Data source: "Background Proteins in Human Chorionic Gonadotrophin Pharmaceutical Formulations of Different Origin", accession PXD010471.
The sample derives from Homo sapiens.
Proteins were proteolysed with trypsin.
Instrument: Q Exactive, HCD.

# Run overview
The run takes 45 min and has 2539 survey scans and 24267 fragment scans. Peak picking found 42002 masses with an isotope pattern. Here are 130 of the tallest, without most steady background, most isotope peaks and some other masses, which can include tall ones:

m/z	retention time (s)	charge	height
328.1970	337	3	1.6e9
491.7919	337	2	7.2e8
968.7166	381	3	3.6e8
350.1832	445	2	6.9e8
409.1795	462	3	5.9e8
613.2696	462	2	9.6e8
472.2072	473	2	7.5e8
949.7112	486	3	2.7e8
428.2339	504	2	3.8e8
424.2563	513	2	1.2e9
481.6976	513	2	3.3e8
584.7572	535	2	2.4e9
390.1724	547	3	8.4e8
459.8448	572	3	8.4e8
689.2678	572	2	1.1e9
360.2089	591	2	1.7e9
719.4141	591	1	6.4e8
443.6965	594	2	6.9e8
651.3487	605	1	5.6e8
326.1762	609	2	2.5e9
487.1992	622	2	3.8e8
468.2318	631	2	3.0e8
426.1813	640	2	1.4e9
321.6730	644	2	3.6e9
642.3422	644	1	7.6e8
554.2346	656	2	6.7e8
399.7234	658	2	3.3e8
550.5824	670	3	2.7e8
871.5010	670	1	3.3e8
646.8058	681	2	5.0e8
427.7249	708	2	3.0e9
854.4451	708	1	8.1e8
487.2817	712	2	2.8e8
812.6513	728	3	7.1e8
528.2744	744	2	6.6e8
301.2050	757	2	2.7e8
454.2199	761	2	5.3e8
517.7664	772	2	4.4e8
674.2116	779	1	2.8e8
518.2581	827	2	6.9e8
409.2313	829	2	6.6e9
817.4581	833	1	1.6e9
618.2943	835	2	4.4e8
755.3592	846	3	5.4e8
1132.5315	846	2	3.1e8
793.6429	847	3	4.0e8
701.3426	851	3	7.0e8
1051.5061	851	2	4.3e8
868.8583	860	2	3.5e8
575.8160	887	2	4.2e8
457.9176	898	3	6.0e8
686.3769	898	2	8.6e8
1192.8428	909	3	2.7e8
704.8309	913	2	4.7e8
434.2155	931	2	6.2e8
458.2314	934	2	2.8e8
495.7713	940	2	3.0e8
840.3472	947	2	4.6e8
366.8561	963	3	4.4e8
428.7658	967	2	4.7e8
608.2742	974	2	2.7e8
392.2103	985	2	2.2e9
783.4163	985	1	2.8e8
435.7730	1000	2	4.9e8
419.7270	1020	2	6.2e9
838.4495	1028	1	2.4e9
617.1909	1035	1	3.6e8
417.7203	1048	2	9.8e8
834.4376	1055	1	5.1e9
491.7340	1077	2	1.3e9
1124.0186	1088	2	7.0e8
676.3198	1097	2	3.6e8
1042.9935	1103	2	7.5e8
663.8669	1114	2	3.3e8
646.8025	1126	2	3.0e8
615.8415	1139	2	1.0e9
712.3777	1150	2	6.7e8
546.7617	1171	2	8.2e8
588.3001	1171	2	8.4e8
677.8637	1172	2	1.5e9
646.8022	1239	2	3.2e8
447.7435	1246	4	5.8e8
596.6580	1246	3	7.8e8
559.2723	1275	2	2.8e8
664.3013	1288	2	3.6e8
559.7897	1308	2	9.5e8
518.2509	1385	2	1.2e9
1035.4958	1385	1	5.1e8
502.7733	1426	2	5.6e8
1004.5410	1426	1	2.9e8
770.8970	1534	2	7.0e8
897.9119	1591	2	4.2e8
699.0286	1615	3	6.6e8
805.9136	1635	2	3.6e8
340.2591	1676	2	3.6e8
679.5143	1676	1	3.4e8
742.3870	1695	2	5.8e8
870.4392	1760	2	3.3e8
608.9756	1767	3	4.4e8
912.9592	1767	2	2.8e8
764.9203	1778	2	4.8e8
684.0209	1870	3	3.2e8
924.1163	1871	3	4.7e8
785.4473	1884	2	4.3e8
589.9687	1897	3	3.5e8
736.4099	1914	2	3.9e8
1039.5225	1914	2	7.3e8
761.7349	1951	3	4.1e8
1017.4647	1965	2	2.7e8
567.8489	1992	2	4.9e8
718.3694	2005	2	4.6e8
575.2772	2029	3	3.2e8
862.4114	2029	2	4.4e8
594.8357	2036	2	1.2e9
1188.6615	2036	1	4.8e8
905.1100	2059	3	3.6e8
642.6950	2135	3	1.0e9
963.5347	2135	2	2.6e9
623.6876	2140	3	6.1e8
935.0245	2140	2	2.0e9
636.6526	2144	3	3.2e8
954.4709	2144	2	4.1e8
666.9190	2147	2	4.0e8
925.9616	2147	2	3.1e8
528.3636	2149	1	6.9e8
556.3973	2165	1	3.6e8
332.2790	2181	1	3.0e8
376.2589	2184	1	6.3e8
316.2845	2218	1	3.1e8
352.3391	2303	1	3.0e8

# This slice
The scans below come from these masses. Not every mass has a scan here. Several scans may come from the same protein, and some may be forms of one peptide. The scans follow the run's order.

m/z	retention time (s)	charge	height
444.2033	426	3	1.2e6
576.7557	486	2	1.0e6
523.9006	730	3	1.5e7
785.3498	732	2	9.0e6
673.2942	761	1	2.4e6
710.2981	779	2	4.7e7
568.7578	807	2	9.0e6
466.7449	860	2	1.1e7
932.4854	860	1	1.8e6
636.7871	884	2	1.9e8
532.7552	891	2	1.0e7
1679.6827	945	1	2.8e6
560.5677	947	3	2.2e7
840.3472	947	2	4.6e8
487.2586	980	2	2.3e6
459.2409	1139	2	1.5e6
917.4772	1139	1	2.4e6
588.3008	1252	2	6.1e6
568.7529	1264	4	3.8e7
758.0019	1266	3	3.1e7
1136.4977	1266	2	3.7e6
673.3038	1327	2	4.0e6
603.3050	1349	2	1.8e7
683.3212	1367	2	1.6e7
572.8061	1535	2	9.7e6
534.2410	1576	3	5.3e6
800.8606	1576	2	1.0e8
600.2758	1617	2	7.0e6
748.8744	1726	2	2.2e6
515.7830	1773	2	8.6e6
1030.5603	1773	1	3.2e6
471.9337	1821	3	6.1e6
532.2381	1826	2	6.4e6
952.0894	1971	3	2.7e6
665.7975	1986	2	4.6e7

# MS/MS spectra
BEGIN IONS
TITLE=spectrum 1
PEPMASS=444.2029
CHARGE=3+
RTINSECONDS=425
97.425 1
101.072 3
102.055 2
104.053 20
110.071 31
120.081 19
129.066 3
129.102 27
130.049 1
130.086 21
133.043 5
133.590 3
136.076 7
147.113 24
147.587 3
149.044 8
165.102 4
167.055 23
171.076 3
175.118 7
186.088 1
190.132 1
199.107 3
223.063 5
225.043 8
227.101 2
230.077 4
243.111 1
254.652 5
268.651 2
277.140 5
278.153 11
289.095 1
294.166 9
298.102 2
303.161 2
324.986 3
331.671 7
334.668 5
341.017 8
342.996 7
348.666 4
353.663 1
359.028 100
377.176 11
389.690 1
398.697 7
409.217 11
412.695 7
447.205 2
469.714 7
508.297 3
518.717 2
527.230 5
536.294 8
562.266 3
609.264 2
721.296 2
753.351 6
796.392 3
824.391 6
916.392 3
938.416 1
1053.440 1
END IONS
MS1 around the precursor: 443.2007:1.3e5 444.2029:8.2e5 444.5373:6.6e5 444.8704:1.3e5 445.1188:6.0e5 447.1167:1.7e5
Peaks accounted for:
147.113	y1
278.153	y2
294.166	b2
147.587	b2(2+)
536.294	b4
268.651	b4(2+)
348.666	b5(2+)
753.351	b6
377.176	b6(2+)
824.391	b7
412.695	b7(2+)
938.416	b8
469.714	b8(2+)
1053.440	b9
527.230	b9(2+)
129.102	y1-18
130.086	y1-17
277.140	b2-17
518.717	b9-17(2+)
508.297	a4
796.392	a7
243.111	internal-GAN
289.095	internal-C[+57.0215]GA
102.055	E immonium
104.053	M immonium
110.071	H immonium
133.043	C(cam) immonium
ID: HRLEC[+57.0215]GANDMK
Certainty: 99%
Protein: Uromodulin (UMOD, P07911)

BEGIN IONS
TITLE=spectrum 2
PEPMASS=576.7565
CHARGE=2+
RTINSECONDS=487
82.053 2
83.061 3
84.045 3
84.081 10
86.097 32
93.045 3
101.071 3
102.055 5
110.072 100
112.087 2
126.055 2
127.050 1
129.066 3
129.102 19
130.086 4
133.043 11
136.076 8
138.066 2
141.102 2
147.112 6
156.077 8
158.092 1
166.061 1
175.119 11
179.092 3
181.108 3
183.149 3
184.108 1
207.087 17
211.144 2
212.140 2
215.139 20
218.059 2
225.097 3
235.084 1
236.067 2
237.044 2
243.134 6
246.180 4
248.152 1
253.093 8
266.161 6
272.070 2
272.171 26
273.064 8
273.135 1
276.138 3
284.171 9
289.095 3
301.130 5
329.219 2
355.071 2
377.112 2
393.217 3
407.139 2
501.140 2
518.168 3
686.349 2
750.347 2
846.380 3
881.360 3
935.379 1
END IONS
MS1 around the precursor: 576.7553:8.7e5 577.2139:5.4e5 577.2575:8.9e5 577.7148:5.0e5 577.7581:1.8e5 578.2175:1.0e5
Peaks accounted for:
246.180	y2
393.217	y3
750.347	y7
243.134	b2
329.219	y3-64
686.349	y7-64
846.380	y8-64
215.139	a2
84.045	E-18 immonium
84.081	K-17 immonium
86.097	L/I immonium
102.055	E immonium
133.043	C(cam) immonium
ID: LEC[+57.0215]GANDM[+15.9949]KV
Certainty: 55%
Protein: Uromodulin (UMOD, P07911), if the peptide is right

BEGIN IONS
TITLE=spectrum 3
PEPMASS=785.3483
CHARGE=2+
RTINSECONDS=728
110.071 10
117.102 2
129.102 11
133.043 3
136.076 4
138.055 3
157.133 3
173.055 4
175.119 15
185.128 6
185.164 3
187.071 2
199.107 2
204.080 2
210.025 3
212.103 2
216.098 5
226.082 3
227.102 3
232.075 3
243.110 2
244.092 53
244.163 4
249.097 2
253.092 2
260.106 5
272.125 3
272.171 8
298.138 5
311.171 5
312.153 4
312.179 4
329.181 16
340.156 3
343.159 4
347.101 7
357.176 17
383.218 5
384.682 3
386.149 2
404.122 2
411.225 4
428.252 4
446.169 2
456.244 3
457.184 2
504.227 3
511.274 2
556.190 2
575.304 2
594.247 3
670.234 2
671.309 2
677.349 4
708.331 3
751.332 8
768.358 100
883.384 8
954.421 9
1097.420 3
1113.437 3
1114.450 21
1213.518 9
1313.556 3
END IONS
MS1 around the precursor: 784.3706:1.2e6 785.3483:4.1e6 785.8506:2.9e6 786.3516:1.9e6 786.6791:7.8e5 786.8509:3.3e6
Peaks accounted for:
175.119	y1
312.179	y2
383.218	y3
511.274	y4
671.309	y5
768.358	y6
883.384	y7
954.421	y8
1114.450	y9
1213.518	y10
173.055	b2
244.092	b3
357.176	b4
456.244	b5
751.332	y6-17
1097.420	y9-17
226.082	b3-18
216.098	a3
329.181	a4
428.252	a5
157.133	internal-AL-28
185.128	internal-AL
187.071	internal-DA
204.080	internal-C[+57.0215]A-28
232.075	internal-C[+57.0215]A
260.106	internal-VC[+57.0215]
347.101	internal-C[+57.0215]AD
386.149	internal-PC[+57.0215]Q
446.169	internal-VC[+57.0215]AD
457.184	internal-PC[+57.0215]QA
594.247	internal-PC[+57.0215]QAH
110.071	H immonium
133.043	C(cam) immonium
ID: GDALVC[+57.0215]ADPC[+57.0215]QAHR
Certainty: 99%
Protein: Uromodulin (UMOD, P07911)

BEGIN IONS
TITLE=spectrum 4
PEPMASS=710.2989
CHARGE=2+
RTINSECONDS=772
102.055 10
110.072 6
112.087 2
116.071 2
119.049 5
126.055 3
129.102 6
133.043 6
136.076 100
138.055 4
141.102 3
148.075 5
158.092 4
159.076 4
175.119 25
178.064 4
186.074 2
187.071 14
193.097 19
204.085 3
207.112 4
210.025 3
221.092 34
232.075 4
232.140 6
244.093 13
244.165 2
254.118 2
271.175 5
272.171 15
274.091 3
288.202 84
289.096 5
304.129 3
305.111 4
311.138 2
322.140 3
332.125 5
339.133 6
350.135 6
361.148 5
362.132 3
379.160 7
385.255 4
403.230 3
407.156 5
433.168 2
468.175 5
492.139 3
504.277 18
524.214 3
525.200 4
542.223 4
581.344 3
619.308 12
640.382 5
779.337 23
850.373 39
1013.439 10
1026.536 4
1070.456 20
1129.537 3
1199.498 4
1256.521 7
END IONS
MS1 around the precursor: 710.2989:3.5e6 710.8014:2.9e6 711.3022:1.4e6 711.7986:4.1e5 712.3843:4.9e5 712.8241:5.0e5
Peaks accounted for:
175.119	y1
288.202	y2
403.230	y3
504.277	y4
619.308	y5
779.337	y6
850.373	y7
1013.439	y8
1070.456	y9
1199.498	y10
1256.521	y11
221.092	b2
350.135	b3
407.156	b4
158.092	y1-17
271.175	y2-17
332.125	b3-18
193.097	a2
322.140	a3
379.160	a4
159.076	internal-GE-28
187.071	internal-GE
232.075	internal-AC[+57.0215]
244.093	internal-GEG
492.139	internal-C[+57.0215]DTD
102.055	E immonium
112.087	R-17 immonium
133.043	C(cam) immonium
136.076	Y immonium
ID: YGEGYAC[+57.0215]DTDLR
Certainty: 99%
Protein: Uromodulin (UMOD, P07911)

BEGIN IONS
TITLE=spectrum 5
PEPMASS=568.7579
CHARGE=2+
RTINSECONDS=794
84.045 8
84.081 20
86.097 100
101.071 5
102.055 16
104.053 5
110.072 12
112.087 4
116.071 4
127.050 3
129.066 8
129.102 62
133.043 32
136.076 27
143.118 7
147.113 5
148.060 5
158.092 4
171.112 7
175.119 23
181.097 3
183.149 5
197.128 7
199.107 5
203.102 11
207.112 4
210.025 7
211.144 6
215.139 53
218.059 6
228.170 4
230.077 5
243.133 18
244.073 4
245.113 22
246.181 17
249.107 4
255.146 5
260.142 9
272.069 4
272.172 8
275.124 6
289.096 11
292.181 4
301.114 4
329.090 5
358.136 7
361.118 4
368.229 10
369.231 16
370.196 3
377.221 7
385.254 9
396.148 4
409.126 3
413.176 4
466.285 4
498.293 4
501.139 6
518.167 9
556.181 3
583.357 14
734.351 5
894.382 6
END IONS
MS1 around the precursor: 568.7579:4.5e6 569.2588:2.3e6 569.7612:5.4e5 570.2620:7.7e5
Peaks accounted for:
246.181	y2
377.221	y3
734.351	y7
894.382	y8
243.133	b2
228.170	y2-18
215.139	a2
289.096	internal-C[+57.0215]GA
301.114	internal-AND
358.136	internal-GAND
361.118	internal-NDM
84.045	E-18 immonium
84.081	K-17 immonium
86.097	L/I immonium
102.055	E immonium
104.053	M immonium
133.043	C(cam) immonium
ID: LEC[+57.0215]GANDMKV
Certainty: 60%
Protein: Uromodulin (UMOD, P07911), if the peptide is right

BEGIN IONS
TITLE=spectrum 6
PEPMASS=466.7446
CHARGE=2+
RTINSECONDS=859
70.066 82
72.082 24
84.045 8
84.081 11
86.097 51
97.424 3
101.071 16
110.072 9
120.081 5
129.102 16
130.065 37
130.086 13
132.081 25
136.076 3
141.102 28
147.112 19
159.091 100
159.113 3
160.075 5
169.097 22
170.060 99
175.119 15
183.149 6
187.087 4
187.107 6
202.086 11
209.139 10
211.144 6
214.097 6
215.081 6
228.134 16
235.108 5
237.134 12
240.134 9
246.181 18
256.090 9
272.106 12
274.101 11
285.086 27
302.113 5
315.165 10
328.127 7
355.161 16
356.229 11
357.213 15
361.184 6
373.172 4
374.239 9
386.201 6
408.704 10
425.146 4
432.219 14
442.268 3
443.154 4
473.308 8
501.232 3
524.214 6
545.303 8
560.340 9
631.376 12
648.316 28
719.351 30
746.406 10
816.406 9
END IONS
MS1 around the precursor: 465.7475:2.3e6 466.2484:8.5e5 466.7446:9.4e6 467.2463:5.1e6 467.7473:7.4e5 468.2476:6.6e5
Peaks accounted for:
147.112	y1
246.181	y2
374.239	y3
473.308	y4
560.340	y5
631.376	y6
746.406	y7
302.113	b2
129.102	y1-18
130.086	y1-17
356.229	y3-18
357.213	y3-17
256.090	internal-DAS-18
274.101	internal-DAS
315.165	internal-SVQ
373.172	internal-DASV
386.201	internal-ASVQ
72.082	V immonium
84.045	Q-17 immonium
84.081	K-17 immonium
101.071	Q immonium
159.091	W immonium
ID: WDASVQVK
Certainty: 99%
Protein: Uromodulin (UMOD, P07911)

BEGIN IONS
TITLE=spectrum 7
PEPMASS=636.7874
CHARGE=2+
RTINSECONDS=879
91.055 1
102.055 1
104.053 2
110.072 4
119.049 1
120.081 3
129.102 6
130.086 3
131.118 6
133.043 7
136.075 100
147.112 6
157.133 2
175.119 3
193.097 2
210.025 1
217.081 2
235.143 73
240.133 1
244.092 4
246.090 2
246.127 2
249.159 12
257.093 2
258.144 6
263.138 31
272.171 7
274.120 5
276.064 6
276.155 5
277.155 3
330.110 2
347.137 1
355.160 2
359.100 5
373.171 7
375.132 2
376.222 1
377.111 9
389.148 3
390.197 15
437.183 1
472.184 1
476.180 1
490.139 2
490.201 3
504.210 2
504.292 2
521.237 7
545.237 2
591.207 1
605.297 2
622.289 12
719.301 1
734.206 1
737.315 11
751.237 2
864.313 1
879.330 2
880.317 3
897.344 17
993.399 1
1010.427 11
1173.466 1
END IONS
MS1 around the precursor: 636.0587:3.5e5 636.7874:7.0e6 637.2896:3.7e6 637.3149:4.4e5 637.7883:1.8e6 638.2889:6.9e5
Peaks accounted for:
147.112	y1
276.155	y2
390.197	y3
521.237	y4
622.289	y5
737.315	y6
897.344	y7
1010.427	y8
263.138	b2
376.222	b3
129.102	y1-18
130.086	y1-17
258.144	y2-18
373.171	y3-17
504.210	y4-17
719.301	y6-18
879.330	y7-18
880.317	y7-17
993.399	y8-17
235.143	a2
217.081	internal-DT
244.092	internal-NE
246.090	internal-MN
246.127	internal-LC[+57.0215]-28
249.159	internal-YL-28
274.120	internal-LC[+57.0215]
276.064	internal-C[+57.0215]D
277.155	internal-YL
347.137	internal-TMN
359.100	internal-C[+57.0215]DT-18
375.132	internal-MNE
377.111	internal-C[+57.0215]DT
389.148	internal-LC[+57.0215]D
437.183	internal-YLC[+57.0215]
476.180	internal-TMNE
102.055	E immonium
104.053	M immonium
133.043	C(cam) immonium
136.075	Y immonium
ID: VYLC[+57.0215]DTMNEK
Certainty: 99%
Protein: Uromodulin (UMOD, P07911)

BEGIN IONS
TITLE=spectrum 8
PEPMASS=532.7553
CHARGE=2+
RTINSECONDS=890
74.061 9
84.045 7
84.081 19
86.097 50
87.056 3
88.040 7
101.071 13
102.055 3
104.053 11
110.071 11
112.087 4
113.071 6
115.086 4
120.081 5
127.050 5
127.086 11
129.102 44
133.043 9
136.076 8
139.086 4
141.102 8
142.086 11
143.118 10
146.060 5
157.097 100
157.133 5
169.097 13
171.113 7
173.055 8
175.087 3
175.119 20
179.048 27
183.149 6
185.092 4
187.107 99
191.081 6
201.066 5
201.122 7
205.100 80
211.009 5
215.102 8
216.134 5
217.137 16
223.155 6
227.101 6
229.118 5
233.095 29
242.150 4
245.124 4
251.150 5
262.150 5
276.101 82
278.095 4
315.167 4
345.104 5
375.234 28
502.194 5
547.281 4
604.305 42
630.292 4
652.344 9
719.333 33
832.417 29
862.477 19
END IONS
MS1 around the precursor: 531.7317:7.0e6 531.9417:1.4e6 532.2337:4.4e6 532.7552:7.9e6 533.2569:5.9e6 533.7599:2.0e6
Peaks accounted for:
175.119	y1
262.150	y2
375.234	y3
547.281	y5
604.305	y6
719.333	y7
832.417	y8
233.095	b2
245.124	y2-17
74.061	a1
205.100	a2
345.104	internal-DGGD
86.097	L/I immonium
88.040	D immonium
104.053	M immonium
112.087	R-17 immonium
ID: TMLDGGDLSR
Certainty: 99%
Protein: Uromodulin (UMOD, P07911)

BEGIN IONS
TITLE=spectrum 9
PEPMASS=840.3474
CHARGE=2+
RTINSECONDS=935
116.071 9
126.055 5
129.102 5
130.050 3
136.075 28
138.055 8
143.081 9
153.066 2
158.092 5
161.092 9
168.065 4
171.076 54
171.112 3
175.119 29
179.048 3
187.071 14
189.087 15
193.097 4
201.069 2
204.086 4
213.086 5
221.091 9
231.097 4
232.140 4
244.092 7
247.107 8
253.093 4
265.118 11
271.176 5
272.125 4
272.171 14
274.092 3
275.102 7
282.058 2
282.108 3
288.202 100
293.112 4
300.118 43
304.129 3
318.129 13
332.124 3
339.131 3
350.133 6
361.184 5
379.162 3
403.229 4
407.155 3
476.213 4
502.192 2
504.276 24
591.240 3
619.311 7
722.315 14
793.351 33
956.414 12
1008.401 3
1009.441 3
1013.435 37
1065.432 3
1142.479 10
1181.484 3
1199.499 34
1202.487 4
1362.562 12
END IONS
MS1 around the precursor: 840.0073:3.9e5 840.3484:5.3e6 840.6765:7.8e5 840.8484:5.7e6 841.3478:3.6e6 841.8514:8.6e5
Against scan 4, this peptide measures about 260.10 Da heavier. Recurring here: scan 4's y1, y2, y3 and y4.
Peaks accounted for:
175.119	y1
288.202	y2
403.229	y3
504.276	y4
722.315	y6
793.351	y7
956.414	y8
1013.435	y9
1142.479	y10
1199.499	y11
1362.562	y12
189.087	b2
318.129	b3
158.092	y1-17
271.176	y2-17
1181.484	y11-18
171.076	b2-18
300.118	b3-18
161.092	a2
187.071	internal-GE
193.097	internal-YG-28
213.086	internal-TE-18
221.091	internal-YG
231.097	internal-TE
244.092	internal-GEG
265.118	internal-EY-28
275.102	internal-EY-18
293.112	internal-EY
332.124	internal-EYG-18
350.133	internal-EYG
407.155	internal-YGEG
136.075	Y immonium
ID: STEYGEGYACDTDLR
Certainty: 99%
Protein: Uromodulin (UMOD, P07911)

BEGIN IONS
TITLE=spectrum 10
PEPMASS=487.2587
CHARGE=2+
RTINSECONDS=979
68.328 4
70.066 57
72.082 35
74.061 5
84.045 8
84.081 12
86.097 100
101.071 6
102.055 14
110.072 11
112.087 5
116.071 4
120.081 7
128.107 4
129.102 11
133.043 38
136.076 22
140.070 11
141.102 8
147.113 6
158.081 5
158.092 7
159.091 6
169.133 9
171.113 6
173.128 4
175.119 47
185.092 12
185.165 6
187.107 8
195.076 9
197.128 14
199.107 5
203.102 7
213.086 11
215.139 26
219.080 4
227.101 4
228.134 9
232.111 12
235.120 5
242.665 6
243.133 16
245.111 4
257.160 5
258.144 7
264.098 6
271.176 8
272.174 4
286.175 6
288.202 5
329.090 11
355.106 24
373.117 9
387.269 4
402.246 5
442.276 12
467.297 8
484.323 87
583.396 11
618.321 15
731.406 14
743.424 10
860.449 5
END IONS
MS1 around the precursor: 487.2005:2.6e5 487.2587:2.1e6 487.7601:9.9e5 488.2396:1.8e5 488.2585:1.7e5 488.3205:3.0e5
Peaks accounted for:
175.119	y1
288.202	y2
387.269	y3
484.323	y4
242.665	y4(2+)
583.396	y5
743.424	y6
158.092	y1-17
271.176	y2-17
467.297	y4-17
213.086	b2-18
373.117	b3-18
102.055	a1
203.102	a2
169.133	internal-VP-28
197.128	internal-VP
70.066	P immonium
72.082	V immonium
74.061	T immonium
84.045	E-18 immonium
86.097	L/I immonium
112.087	R-17 immonium
133.043	C(cam) immonium
ID: ETC[+57.0215]VPVLR
Certainty: 99%
Protein: Uromodulin (UMOD, P07911)

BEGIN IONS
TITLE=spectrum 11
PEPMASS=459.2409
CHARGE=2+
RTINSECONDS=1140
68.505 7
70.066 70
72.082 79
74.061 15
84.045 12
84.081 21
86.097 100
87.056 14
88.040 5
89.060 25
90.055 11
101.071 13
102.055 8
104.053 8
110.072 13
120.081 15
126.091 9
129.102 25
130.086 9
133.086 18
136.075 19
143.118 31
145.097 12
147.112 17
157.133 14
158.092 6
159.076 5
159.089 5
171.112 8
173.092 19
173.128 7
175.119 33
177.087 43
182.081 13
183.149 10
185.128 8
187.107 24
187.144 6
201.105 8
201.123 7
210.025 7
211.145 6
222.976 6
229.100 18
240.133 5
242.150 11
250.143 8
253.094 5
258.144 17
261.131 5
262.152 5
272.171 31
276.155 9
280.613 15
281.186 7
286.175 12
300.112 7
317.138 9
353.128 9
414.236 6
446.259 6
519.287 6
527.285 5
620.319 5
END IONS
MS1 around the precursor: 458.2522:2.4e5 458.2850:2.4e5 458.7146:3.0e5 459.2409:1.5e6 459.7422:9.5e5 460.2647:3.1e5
Peaks accounted for:
90.055	y1
177.087	y2
276.155	y3
173.092	b2
286.175	b3
414.236	b4
159.076	y2-18
258.144	y3-18
74.061	a1
145.097	a2
157.133	internal-AL-28
185.128	internal-AL
187.107	internal-VS
201.105	internal-PM-28
229.100	internal-PM
242.150	internal-LQ
70.066	P immonium
72.082	V immonium
84.045	Q-17 immonium
86.097	L/I immonium
101.071	Q immonium
104.053	M immonium
ID: TALQPMVSA
Certainty: 99%
Protein: Uromodulin (UMOD, P07911)

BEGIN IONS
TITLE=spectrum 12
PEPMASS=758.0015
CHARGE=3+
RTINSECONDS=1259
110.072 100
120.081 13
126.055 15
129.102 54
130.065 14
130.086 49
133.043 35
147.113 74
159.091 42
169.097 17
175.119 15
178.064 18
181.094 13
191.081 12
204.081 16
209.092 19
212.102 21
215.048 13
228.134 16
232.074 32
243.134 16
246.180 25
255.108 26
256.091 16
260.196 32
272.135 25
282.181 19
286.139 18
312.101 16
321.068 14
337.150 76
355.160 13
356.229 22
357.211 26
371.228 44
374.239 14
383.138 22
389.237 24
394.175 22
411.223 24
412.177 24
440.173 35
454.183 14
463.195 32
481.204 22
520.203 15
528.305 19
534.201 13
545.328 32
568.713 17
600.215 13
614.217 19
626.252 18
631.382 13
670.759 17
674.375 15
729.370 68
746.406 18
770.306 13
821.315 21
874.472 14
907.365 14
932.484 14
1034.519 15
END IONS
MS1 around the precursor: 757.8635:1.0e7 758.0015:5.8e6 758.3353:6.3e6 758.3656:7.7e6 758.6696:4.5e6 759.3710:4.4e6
Relative to scan 6, the neutral mass is about 1339.51 Da heavier. Recurring here: that scan's y1, y2, y3, y6 and y7.
Peaks accounted for:
147.113	y1
246.180	y2
374.239	y3
631.382	y6
746.406	y7
932.484	y8
232.074	b2
440.173	b4
626.252	b5
770.306	b7
907.365	b8
454.183	b8(2+)
534.201	b9(2+)
614.217	b10(2+)
670.759	b11(2+)
821.315	b13(2+)
129.102	y1-18
130.086	y1-17
356.229	y3-18
357.211	y3-17
729.370	y7-17
204.081	a2
412.177	a4
228.134	internal-VQ
321.068	internal-C[+57.0215]C[+57.0215]
110.072	H immonium
133.043	C(cam) immonium
159.091	W immonium
ID: AC[+57.0215]AHWSGHC[+57.0215]C[+57.0215]LWDASVQVK
Certainty: 99%
Protein: Uromodulin (UMOD, P07911)

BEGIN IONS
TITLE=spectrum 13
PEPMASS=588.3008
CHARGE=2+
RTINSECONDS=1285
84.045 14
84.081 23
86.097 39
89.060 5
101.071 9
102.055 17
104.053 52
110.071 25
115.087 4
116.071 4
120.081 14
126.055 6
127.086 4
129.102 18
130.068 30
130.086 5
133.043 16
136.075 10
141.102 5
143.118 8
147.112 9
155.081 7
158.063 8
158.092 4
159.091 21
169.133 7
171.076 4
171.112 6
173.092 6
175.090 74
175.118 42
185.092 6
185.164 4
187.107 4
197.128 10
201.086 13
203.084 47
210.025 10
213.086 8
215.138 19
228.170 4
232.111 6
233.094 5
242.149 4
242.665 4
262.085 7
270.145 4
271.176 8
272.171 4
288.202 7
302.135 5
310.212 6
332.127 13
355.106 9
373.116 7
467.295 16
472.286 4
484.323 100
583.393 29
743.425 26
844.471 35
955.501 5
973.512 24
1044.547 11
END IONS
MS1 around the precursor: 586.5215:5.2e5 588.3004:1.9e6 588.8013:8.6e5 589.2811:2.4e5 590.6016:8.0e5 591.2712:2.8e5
Compared with scan 10, this peptide measures about 202.08 Da heavier. Shared peaks include that scan's y1, y2, y4, y5 and y6.
Peaks accounted for:
175.118	y1
288.202	y2
484.323	y4
583.393	y5
743.425	y6
844.471	y7
973.512	y8
1044.547	y9
203.084	b2
332.127	b3
158.092	y1-17
271.176	y2-17
467.295	y4-17
955.501	y8-18
175.090	a2
169.133	internal-VP-28
173.092	internal-AE-28
197.128	internal-VP
201.086	internal-AE
262.085	internal-TC[+57.0215]
302.135	internal-AET
310.212	internal-PVL
84.045	E-18 immonium
86.097	L/I immonium
102.055	E immonium
104.053	M immonium
133.043	C(cam) immonium
ID: MAETC[+57.0215]VPVLR
Certainty: 99%
Protein: Uromodulin (UMOD, P07911)

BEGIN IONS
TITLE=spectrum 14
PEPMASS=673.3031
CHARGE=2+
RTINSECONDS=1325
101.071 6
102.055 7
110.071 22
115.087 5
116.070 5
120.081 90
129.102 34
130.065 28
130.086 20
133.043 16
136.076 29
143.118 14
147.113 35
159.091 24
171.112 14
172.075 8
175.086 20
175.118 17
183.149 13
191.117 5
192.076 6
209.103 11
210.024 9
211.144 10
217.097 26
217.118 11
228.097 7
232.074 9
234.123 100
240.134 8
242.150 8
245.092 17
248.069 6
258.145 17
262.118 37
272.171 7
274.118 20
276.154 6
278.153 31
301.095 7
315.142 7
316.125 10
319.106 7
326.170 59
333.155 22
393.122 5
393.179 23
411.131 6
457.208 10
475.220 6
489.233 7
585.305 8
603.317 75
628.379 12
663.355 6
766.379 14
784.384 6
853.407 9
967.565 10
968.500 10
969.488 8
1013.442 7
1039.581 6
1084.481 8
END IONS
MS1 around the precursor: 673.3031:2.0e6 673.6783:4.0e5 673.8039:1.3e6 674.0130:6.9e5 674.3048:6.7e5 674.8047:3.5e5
Peaks accounted for:
147.113	y1
278.153	y2
393.179	y3
603.317	y5
766.379	y6
853.407	y7
1013.442	y8
1084.481	y9
262.118	b2
333.155	b3
129.102	y1-18
130.086	y1-17
489.233	y4-17
585.305	y5-18
245.092	b2-17
315.142	b3-18
316.125	b3-17
234.123	a2
183.149	internal-PL-28
211.144	internal-PL
232.074	internal-AC[+57.0215]
248.069	internal-C[+57.0215]S
301.095	internal-AC[+57.0215]S-18
319.106	internal-AC[+57.0215]S
326.170	internal-PLD
393.122	internal-C[+57.0215]SY-18
411.131	internal-C[+57.0215]SY
457.208	internal-PLDM
120.081	F immonium
133.043	C(cam) immonium
136.076	Y immonium
ID: NFAC[+57.0215]SYPLDMK
Certainty: 99%
Protein: Uromodulin (UMOD, P07911)

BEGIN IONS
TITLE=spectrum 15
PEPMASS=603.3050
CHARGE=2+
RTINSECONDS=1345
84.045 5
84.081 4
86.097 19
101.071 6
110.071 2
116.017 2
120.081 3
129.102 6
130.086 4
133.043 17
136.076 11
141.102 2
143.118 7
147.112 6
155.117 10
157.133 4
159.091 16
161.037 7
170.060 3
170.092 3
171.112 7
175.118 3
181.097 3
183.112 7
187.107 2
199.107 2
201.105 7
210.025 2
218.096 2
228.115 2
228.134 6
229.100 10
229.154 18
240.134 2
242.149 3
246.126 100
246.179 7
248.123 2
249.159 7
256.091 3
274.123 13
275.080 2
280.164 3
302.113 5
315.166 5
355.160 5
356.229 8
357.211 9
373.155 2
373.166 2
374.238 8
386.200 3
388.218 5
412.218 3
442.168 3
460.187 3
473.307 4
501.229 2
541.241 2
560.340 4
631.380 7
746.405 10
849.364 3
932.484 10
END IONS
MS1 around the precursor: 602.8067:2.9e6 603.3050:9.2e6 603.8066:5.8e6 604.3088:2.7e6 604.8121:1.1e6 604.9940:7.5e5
Against scan 6, this peptide measures about 273.12 Da heavier. Recurring here: scan 6's y1, y2, y3, y4, y5, y6 and y7.
Peaks accounted for:
147.112	y1
246.179	y2
374.238	y3
473.307	y4
560.340	y5
631.380	y6
746.405	y7
932.484	y8
274.123	b2
129.102	y1-18
130.086	y1-17
229.154	y2-17
356.229	y3-18
357.211	y3-17
133.043	a1
246.126	a2
187.107	internal-SV
228.134	internal-VQ
302.113	internal-WD
315.166	internal-SVQ
386.200	internal-ASVQ
84.045	Q-17 immonium
84.081	K-17 immonium
86.097	L/I immonium
101.071	Q immonium
159.091	W immonium
ID: C[+57.0215]LWDASVQVK
Certainty: 99%
Protein: Uromodulin (UMOD, P07911)

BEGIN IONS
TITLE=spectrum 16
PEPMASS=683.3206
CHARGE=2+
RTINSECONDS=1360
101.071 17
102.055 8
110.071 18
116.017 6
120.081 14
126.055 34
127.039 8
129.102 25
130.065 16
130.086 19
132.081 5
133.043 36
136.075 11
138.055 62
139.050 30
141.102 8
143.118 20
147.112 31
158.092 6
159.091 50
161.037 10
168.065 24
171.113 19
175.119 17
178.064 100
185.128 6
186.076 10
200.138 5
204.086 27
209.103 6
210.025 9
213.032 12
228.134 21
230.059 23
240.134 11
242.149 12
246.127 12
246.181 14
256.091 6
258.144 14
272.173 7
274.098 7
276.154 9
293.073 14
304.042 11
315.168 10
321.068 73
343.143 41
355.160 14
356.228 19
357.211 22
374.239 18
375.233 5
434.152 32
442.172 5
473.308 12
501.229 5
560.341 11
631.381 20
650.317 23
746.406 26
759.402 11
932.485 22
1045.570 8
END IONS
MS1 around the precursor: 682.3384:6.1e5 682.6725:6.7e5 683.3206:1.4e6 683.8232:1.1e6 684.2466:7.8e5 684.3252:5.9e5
Compared with scan 15, this peptide measures about 160.03 Da heavier. Recurring here: that scan's y1, y2, y3, y4, y5, y6, y7 and y8. Shifted by that mass: scan 15's b2 to 434.152 (b3 here).
Peaks accounted for:
147.112	y1
246.181	y2
374.239	y3
473.308	y4
560.341	y5
631.381	y6
746.406	y7
932.485	y8
1045.570	y9
321.068	b2
434.152	b3
129.102	y1-18
130.086	y1-17
356.228	y3-18
357.211	y3-17
133.043	a1
293.073	a2
240.134	internal-ASV-18
258.144	internal-ASV
315.168	internal-SVQ
101.071	Q immonium
159.091	W immonium
ID: C[+57.0215]C[+57.0215]LWDASVQVK
Certainty: 99%
Protein: Uromodulin (UMOD, P07911)

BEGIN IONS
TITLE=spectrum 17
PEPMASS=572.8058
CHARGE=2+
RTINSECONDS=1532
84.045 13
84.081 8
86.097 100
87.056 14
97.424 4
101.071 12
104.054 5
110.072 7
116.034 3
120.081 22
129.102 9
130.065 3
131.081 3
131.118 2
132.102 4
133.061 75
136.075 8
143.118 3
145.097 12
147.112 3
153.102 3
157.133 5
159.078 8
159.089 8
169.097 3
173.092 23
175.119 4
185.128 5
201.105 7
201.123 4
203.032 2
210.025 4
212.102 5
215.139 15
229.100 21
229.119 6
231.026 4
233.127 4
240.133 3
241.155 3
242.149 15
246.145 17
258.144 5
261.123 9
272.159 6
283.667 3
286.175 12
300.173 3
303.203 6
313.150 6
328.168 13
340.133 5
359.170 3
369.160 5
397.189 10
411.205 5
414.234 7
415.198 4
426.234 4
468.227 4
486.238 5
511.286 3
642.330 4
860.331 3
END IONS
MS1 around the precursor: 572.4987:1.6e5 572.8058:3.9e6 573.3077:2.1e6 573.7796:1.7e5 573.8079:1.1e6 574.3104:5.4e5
Relative to scan 11, this peptide measures about 227.13 Da heavier. The peaks in common include that scan's b2, b3 and b4.
Peaks accounted for:
133.061	y1
246.145	y2
173.092	b2
286.175	b3
414.234	b4
511.286	b5
642.330	b6
116.034	y1-17
229.119	y2-17
145.097	a2
157.133	internal-AL-28
185.128	internal-AL
201.105	internal-PM-28
229.100	internal-PM
240.133	internal-VSA-18
242.149	internal-LQ
258.144	internal-VSA
272.159	internal-SAL
328.168	internal-PMV
415.198	internal-PMVS
486.238	internal-PMVSA
84.045	Q-17 immonium
86.097	L/I immonium
87.056	N immonium
101.071	Q immonium
104.054	M immonium
ID: TALQPMVSALN
Certainty: 99%
Protein: Uromodulin (UMOD, P07911)

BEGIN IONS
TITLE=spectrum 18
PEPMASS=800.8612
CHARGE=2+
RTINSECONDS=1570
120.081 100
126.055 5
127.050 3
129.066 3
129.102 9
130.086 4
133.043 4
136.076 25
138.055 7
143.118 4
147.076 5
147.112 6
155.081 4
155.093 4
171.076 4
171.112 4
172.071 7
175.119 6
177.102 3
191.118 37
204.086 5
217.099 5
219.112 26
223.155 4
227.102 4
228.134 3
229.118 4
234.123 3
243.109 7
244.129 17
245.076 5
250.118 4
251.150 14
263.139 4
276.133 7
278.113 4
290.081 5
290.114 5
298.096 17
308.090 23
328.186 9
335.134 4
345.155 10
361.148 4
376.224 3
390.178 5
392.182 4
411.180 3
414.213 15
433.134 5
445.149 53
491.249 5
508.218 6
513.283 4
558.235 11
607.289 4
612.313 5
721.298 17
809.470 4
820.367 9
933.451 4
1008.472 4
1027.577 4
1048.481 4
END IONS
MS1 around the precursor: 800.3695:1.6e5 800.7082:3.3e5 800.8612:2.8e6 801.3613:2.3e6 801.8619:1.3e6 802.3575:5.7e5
Peaks accounted for:
308.090	y2
445.149	y3
558.235	y4
721.298	y5
820.367	y6
933.451	y7
1048.481	y8
219.112	b2
276.133	b3
390.178	b4
290.081	y2-18
191.118	a2
129.066	internal-AG
172.071	internal-GN
223.155	internal-LH-28
229.118	internal-DL
243.109	internal-AGN
250.118	internal-NY-28
251.150	internal-LH
263.139	internal-VY
278.113	internal-NY
298.096	internal-HC[+57.0215]
328.186	internal-DLV
335.134	internal-GNY
376.224	internal-LVY
392.182	internal-YDL
411.180	internal-LHC[+57.0215]
414.213	internal-YLH
491.249	internal-YDLV
513.283	internal-VYLH
120.081	F immonium
133.043	C(cam) immonium
136.076	Y immonium
ID: FAGNYDLVYLHC[+57.0215]E
Certainty: 99%
Protein: Uromodulin (UMOD, P07911)

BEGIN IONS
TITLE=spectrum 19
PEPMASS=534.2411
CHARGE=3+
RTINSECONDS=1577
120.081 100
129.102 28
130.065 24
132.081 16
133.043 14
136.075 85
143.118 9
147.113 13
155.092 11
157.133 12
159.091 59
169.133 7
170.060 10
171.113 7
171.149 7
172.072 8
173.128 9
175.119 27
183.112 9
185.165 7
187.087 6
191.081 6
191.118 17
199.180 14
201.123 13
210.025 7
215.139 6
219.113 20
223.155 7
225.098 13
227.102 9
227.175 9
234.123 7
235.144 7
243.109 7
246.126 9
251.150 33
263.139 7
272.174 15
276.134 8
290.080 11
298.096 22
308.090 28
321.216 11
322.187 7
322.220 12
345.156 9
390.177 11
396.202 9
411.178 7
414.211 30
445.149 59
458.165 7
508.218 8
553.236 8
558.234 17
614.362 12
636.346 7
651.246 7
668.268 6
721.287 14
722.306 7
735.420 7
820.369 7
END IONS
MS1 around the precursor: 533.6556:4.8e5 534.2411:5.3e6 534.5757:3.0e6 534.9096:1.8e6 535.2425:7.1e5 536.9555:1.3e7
The same neutral mass as scan 18, at another charge and at about the same time. The peaks in common include scan 18's b2, b3, b4, y2, y3, y4 and y6.
Peaks accounted for:
308.090	y2
445.149	y3
558.234	y4
820.369	y6
219.113	b2
276.134	b3
390.177	b4
553.236	b5
668.268	b6
290.080	y2-18
651.246	b6-17
191.118	a2
243.109	internal-AGN
411.178	internal-LHC[+57.0215]
414.211	internal-YLH
120.081	F immonium
133.043	C(cam) immonium
136.075	Y immonium
ID: FAGNYDLVYLHC[+57.0215]E
Certainty: 99%
Protein: Uromodulin (UMOD, P07911)

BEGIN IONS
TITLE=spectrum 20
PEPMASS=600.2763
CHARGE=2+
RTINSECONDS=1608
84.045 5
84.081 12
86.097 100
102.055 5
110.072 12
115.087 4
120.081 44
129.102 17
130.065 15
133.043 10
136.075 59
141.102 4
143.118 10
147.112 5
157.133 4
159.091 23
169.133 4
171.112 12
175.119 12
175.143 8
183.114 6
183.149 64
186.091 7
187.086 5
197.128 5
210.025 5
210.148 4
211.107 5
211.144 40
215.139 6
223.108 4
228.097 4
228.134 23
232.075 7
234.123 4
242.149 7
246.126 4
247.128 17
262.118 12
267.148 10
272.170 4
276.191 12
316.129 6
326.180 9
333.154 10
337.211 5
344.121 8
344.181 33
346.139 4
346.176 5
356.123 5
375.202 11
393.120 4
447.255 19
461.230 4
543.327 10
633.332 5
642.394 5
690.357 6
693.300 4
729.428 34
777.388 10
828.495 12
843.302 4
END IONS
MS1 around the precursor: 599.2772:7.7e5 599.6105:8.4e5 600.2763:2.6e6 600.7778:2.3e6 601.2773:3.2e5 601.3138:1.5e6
Peaks accounted for:
247.128	y2
344.181	y3
228.134	b2
375.202	b3
693.300	b6
211.107	b2-17
333.154	internal-NFA
86.097	L/I immonium
120.081	F immonium
133.043	C(cam) immonium
136.075	Y immonium
ID: INFAC[+57.0215]SYPLD
Certainty: 55%
Protein: Uromodulin (UMOD, P07911), if the peptide is right

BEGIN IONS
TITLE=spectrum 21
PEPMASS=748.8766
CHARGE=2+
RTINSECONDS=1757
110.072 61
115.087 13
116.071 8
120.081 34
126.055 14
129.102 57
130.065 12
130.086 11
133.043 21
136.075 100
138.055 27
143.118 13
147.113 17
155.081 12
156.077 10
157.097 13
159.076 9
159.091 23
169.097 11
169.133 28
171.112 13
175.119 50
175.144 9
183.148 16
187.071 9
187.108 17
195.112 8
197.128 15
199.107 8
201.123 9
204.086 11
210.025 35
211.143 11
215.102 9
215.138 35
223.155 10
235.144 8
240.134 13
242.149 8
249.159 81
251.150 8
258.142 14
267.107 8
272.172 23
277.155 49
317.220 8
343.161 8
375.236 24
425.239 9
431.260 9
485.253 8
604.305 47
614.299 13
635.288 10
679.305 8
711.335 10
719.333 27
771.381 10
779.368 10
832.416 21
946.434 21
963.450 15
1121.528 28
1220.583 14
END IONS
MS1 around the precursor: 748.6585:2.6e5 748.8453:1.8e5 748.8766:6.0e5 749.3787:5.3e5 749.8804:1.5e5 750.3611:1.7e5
Relative to scan 8, the neutral mass is about 432.24 Da heavier. Shared peaks include that scan's y1, y3, y6, y7 and y8.
Peaks accounted for:
175.119	y1
375.236	y3
604.305	y6
719.333	y7
832.416	y8
963.450	y9
1121.528	y11
1220.583	y12
277.155	b2
946.434	y9-17
249.159	a2
343.161	internal-LDGG
136.075	Y immonium
ID: LYVGTMLDGGDLSR
Certainty: 99%
Protein: Uromodulin (UMOD, P07911)

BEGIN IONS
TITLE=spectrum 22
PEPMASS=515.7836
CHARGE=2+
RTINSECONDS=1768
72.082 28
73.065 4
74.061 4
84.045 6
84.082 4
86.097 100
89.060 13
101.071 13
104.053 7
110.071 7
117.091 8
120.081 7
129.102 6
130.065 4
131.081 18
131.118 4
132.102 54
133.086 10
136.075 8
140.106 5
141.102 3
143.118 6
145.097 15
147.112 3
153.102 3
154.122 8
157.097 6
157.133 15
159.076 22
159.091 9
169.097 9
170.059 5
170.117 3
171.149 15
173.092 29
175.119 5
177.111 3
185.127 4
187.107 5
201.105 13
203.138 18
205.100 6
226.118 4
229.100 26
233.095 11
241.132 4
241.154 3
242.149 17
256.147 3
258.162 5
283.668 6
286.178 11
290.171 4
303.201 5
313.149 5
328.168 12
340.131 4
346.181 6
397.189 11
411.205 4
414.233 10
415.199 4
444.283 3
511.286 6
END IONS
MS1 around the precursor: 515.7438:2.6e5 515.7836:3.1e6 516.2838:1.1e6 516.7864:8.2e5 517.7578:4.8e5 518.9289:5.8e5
Against scan 11, the neutral mass is about 113.09 Da heavier. Recurring here: that scan's b2, b3 and b4. Moved by the same mass: that scan's y1 to 203.138 (y2 here), y2 to 290.171 (y3 here).
Peaks accounted for:
132.102	y1
203.138	y2
290.171	y3
173.092	b2
286.178	b3
414.233	b4
511.286	b5
185.127	y2-18
74.061	a1
145.097	a2
131.081	internal-SA-28
159.076	internal-SA
169.097	internal-VS-18
187.107	internal-VS
201.105	internal-PM-28
226.118	internal-QP
229.100	internal-PM
242.149	internal-LQ
328.168	internal-PMV
415.199	internal-PMVS
72.082	V immonium
84.045	Q-17 immonium
86.097	L/I immonium
101.071	Q immonium
104.053	M immonium
ID: TALQPMVSAL
Certainty: 99%
Protein: Uromodulin (UMOD, P07911)

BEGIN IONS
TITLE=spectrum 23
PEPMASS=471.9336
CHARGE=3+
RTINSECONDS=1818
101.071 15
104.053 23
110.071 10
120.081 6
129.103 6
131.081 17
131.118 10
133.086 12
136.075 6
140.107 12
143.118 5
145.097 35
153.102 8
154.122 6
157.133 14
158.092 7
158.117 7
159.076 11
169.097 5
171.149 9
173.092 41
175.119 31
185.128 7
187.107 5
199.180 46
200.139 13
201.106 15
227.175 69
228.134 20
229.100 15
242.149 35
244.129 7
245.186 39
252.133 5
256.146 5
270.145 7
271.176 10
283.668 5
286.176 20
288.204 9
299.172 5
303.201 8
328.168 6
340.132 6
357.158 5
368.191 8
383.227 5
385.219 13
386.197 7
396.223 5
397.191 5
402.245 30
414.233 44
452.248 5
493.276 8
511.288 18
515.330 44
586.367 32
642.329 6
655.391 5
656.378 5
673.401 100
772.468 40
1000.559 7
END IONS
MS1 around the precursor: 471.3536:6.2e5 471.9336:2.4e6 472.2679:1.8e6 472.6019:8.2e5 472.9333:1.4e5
Compared with scan 17, this peptide measures about 269.18 Da heavier. Recurring here: scan 17's b2, b3, b4, b5 and b6. Shifted by that mass: scan 17's y1 to 402.245 (y3 here), y2 to 515.330 (y4 here).
Peaks accounted for:
175.119	y1
288.204	y2
402.245	y3
515.330	y4
586.367	y5
673.401	y6
772.468	y7
1000.559	y9
173.092	b2
286.176	b3
414.233	b4
511.288	b5
642.329	b6
158.092	y1-17
271.176	y2-17
385.219	y3-17
655.391	y6-18
656.378	y6-17
396.223	b4-18
493.276	b5-18
145.097	a2
131.081	internal-SA-28
157.133	internal-AL-28
159.076	internal-SA
169.097	internal-VS-18
185.128	internal-AL
187.107	internal-VS
200.139	internal-LN-28
201.106	internal-PM-28
228.134	internal-LN
229.100	internal-PM
242.149	internal-LQ
299.172	internal-ALN
328.168	internal-PMV
357.158	internal-QPM
101.071	Q immonium
104.053	M immonium
ID: TALQPMVSALNIR
Certainty: 99%
Protein: Uromodulin (UMOD, P07911)

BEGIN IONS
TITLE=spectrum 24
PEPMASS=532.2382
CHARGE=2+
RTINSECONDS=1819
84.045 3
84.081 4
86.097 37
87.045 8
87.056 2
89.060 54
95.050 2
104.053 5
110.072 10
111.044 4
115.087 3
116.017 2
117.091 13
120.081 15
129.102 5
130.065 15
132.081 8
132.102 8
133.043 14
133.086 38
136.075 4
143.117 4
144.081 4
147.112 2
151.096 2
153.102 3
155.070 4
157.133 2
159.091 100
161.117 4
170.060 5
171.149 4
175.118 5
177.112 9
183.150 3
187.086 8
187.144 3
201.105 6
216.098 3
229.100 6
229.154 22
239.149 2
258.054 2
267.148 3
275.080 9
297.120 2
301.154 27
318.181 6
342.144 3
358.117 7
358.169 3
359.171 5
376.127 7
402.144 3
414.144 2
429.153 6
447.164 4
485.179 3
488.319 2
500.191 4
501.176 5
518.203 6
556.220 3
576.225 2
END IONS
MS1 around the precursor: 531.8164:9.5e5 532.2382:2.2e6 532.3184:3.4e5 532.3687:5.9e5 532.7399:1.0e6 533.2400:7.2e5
Peaks accounted for:
132.102	y1
318.181	y2
275.080	b2
376.127	b3
447.164	b4
518.203	b5
258.054	b2-17
358.117	b3-18
429.153	b4-18
500.191	b5-18
501.176	b5-17
133.043	a1
358.169	internal-NTAA
86.097	L/I immonium
87.056	N immonium
104.053	M immonium
159.091	W immonium
ID: C[+57.0215]NTAAPMWL
Certainty: 85%
Protein: Uromodulin (UMOD, P07911)

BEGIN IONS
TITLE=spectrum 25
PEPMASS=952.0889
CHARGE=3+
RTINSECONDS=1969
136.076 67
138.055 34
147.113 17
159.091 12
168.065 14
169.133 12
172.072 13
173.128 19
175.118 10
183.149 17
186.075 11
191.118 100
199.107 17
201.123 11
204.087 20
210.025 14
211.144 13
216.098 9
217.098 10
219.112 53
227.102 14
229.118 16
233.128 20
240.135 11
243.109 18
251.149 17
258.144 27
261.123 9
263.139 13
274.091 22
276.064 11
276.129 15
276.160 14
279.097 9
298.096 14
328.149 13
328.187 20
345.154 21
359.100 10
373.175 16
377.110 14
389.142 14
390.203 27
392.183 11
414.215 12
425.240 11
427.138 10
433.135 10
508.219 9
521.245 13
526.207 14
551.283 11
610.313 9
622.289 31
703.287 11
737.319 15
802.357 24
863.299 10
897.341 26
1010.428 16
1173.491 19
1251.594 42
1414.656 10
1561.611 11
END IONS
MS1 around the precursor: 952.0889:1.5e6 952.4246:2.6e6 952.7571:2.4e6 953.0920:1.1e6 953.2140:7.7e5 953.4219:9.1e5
Compared with scan 18, this peptide measures about 1253.54 Da heavier. Recurring here: that scan's b2 and b3. Moved by the same mass: scan 18's y2 to 1561.611 (y12 here).
Peaks accounted for:
147.113	y1
276.160	y2
390.203	y3
521.245	y4
261.123	y4(2+)
622.289	y5
737.319	y6
897.341	y7
1010.428	y8
1173.491	y9
1561.611	y12
219.112	b2
276.129	b3
258.144	y2-18
373.175	y3-17
191.118	a2
172.072	internal-GN
201.123	internal-DL-28
229.118	internal-DL
243.109	internal-AGN
251.149	internal-LH
263.139	internal-VY
276.064	internal-C[+57.0215]D
279.097	internal-YD
298.096	internal-HC[+57.0215]
328.187	internal-DLV
359.100	internal-C[+57.0215]DT-18
377.110	internal-C[+57.0215]DT
392.183	internal-YDL
414.215	internal-YLH
427.138	internal-HC[+57.0215]E
526.207	internal-HC[+57.0215]EV
136.076	Y immonium
ID: FAGNYDLVYLHC[+57.0215]EVYLC[+57.0215]DTMNEK
Certainty: 99%
Protein: Uromodulin (UMOD, P07911)

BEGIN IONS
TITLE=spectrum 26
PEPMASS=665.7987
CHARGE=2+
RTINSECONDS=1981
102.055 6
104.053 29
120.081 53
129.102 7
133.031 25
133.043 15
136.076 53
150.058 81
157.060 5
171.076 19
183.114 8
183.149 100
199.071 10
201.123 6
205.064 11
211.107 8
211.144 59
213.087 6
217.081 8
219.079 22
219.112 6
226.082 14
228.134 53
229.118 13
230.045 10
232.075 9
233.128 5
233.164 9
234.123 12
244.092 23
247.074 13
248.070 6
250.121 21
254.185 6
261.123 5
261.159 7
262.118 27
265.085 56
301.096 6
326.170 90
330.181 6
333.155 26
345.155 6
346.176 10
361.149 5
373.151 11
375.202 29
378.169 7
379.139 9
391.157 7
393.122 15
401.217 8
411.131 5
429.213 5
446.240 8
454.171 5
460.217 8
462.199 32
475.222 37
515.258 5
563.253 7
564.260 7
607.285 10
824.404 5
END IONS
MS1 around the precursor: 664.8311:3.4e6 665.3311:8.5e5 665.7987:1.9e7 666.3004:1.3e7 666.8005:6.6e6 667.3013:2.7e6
Peaks accounted for:
150.058	y1
265.085	y2
378.169	y3
475.222	y4
228.134	b2
375.202	b3
446.240	b4
247.074	y2-18
211.107	b2-17
429.213	b4-17
326.170	internal-PLD
333.155	internal-NFA
393.122	internal-C[+57.0215]SY-18
411.131	internal-C[+57.0215]SY
104.053	M immonium
120.081	F immonium
133.043	C(cam) immonium
136.076	Y immonium
ID: INFAC[+57.0215]SYPLDM
Certainty: 99%
Protein: Uromodulin (UMOD, P07911)

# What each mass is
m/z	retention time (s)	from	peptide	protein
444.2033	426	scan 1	HRLEC[+57.0215]GANDMK	UMOD
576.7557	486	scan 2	LEC[+57.0215]GANDM[+15.9949]KV (uncertain)	UMOD, if the peptide is right
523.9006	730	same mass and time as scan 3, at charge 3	GDALVC[+57.0215]ADPC[+57.0215]QAHR	UMOD
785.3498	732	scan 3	GDALVC[+57.0215]ADPC[+57.0215]QAHR	UMOD
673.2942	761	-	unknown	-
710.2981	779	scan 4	YGEGYAC[+57.0215]DTDLR	UMOD
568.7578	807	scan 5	LEC[+57.0215]GANDMKV (uncertain)	UMOD, if the peptide is right
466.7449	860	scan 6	WDASVQVK	UMOD
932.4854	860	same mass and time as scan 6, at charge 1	WDASVQVK	UMOD
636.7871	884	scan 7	VYLC[+57.0215]DTMNEK	UMOD
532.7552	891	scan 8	TMLDGGDLSR	UMOD
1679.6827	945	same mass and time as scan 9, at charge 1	STEYGEGYACDTDLR	UMOD
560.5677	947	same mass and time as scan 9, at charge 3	STEYGEGYACDTDLR	UMOD
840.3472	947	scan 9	STEYGEGYACDTDLR	UMOD
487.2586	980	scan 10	ETC[+57.0215]VPVLR	UMOD
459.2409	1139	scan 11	TALQPMVSA	UMOD
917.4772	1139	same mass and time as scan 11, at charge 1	TALQPMVSA	UMOD
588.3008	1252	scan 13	MAETC[+57.0215]VPVLR	UMOD
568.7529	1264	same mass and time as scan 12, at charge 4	AC[+57.0215]AHWSGHC[+57.0215]C[+57.0215]LWDASVQVK	UMOD
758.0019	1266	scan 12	AC[+57.0215]AHWSGHC[+57.0215]C[+57.0215]LWDASVQVK	UMOD
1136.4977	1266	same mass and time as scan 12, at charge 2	AC[+57.0215]AHWSGHC[+57.0215]C[+57.0215]LWDASVQVK	UMOD
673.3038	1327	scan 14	NFAC[+57.0215]SYPLDMK	UMOD
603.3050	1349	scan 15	C[+57.0215]LWDASVQVK	UMOD
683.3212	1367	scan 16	C[+57.0215]C[+57.0215]LWDASVQVK	UMOD
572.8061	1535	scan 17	TALQPMVSALN	UMOD
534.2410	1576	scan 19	FAGNYDLVYLHC[+57.0215]E	UMOD
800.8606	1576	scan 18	FAGNYDLVYLHC[+57.0215]E	UMOD
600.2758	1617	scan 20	INFAC[+57.0215]SYPLD (uncertain)	UMOD, if the peptide is right
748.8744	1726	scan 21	LYVGTMLDGGDLSR	UMOD
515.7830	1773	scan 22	TALQPMVSAL	UMOD
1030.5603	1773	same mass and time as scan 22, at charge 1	TALQPMVSAL	UMOD
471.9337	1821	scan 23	TALQPMVSALNIR	UMOD
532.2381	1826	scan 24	C[+57.0215]NTAAPMWL	UMOD
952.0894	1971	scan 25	FAGNYDLVYLHC[+57.0215]EVYLC[+57.0215]DTMNEK	UMOD
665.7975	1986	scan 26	INFAC[+57.0215]SYPLDM	UMOD

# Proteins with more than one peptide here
- Scans 1, 3, 4, 6, 7, 8, 9, 10, 11, 12, 13, 14, 15, 16, 17, 18, 19, 21, 22, 23, 24, 25 and 26: 22 peptides of Uromodulin (UMOD, P07911). These scans cover residues 165-178, 186-200, 213-231, 247-265, 331-341, 421-432, 437-449, 485-498 and 555-577 of its 640 residues. Scans 2, 5 and 20 may belong here too.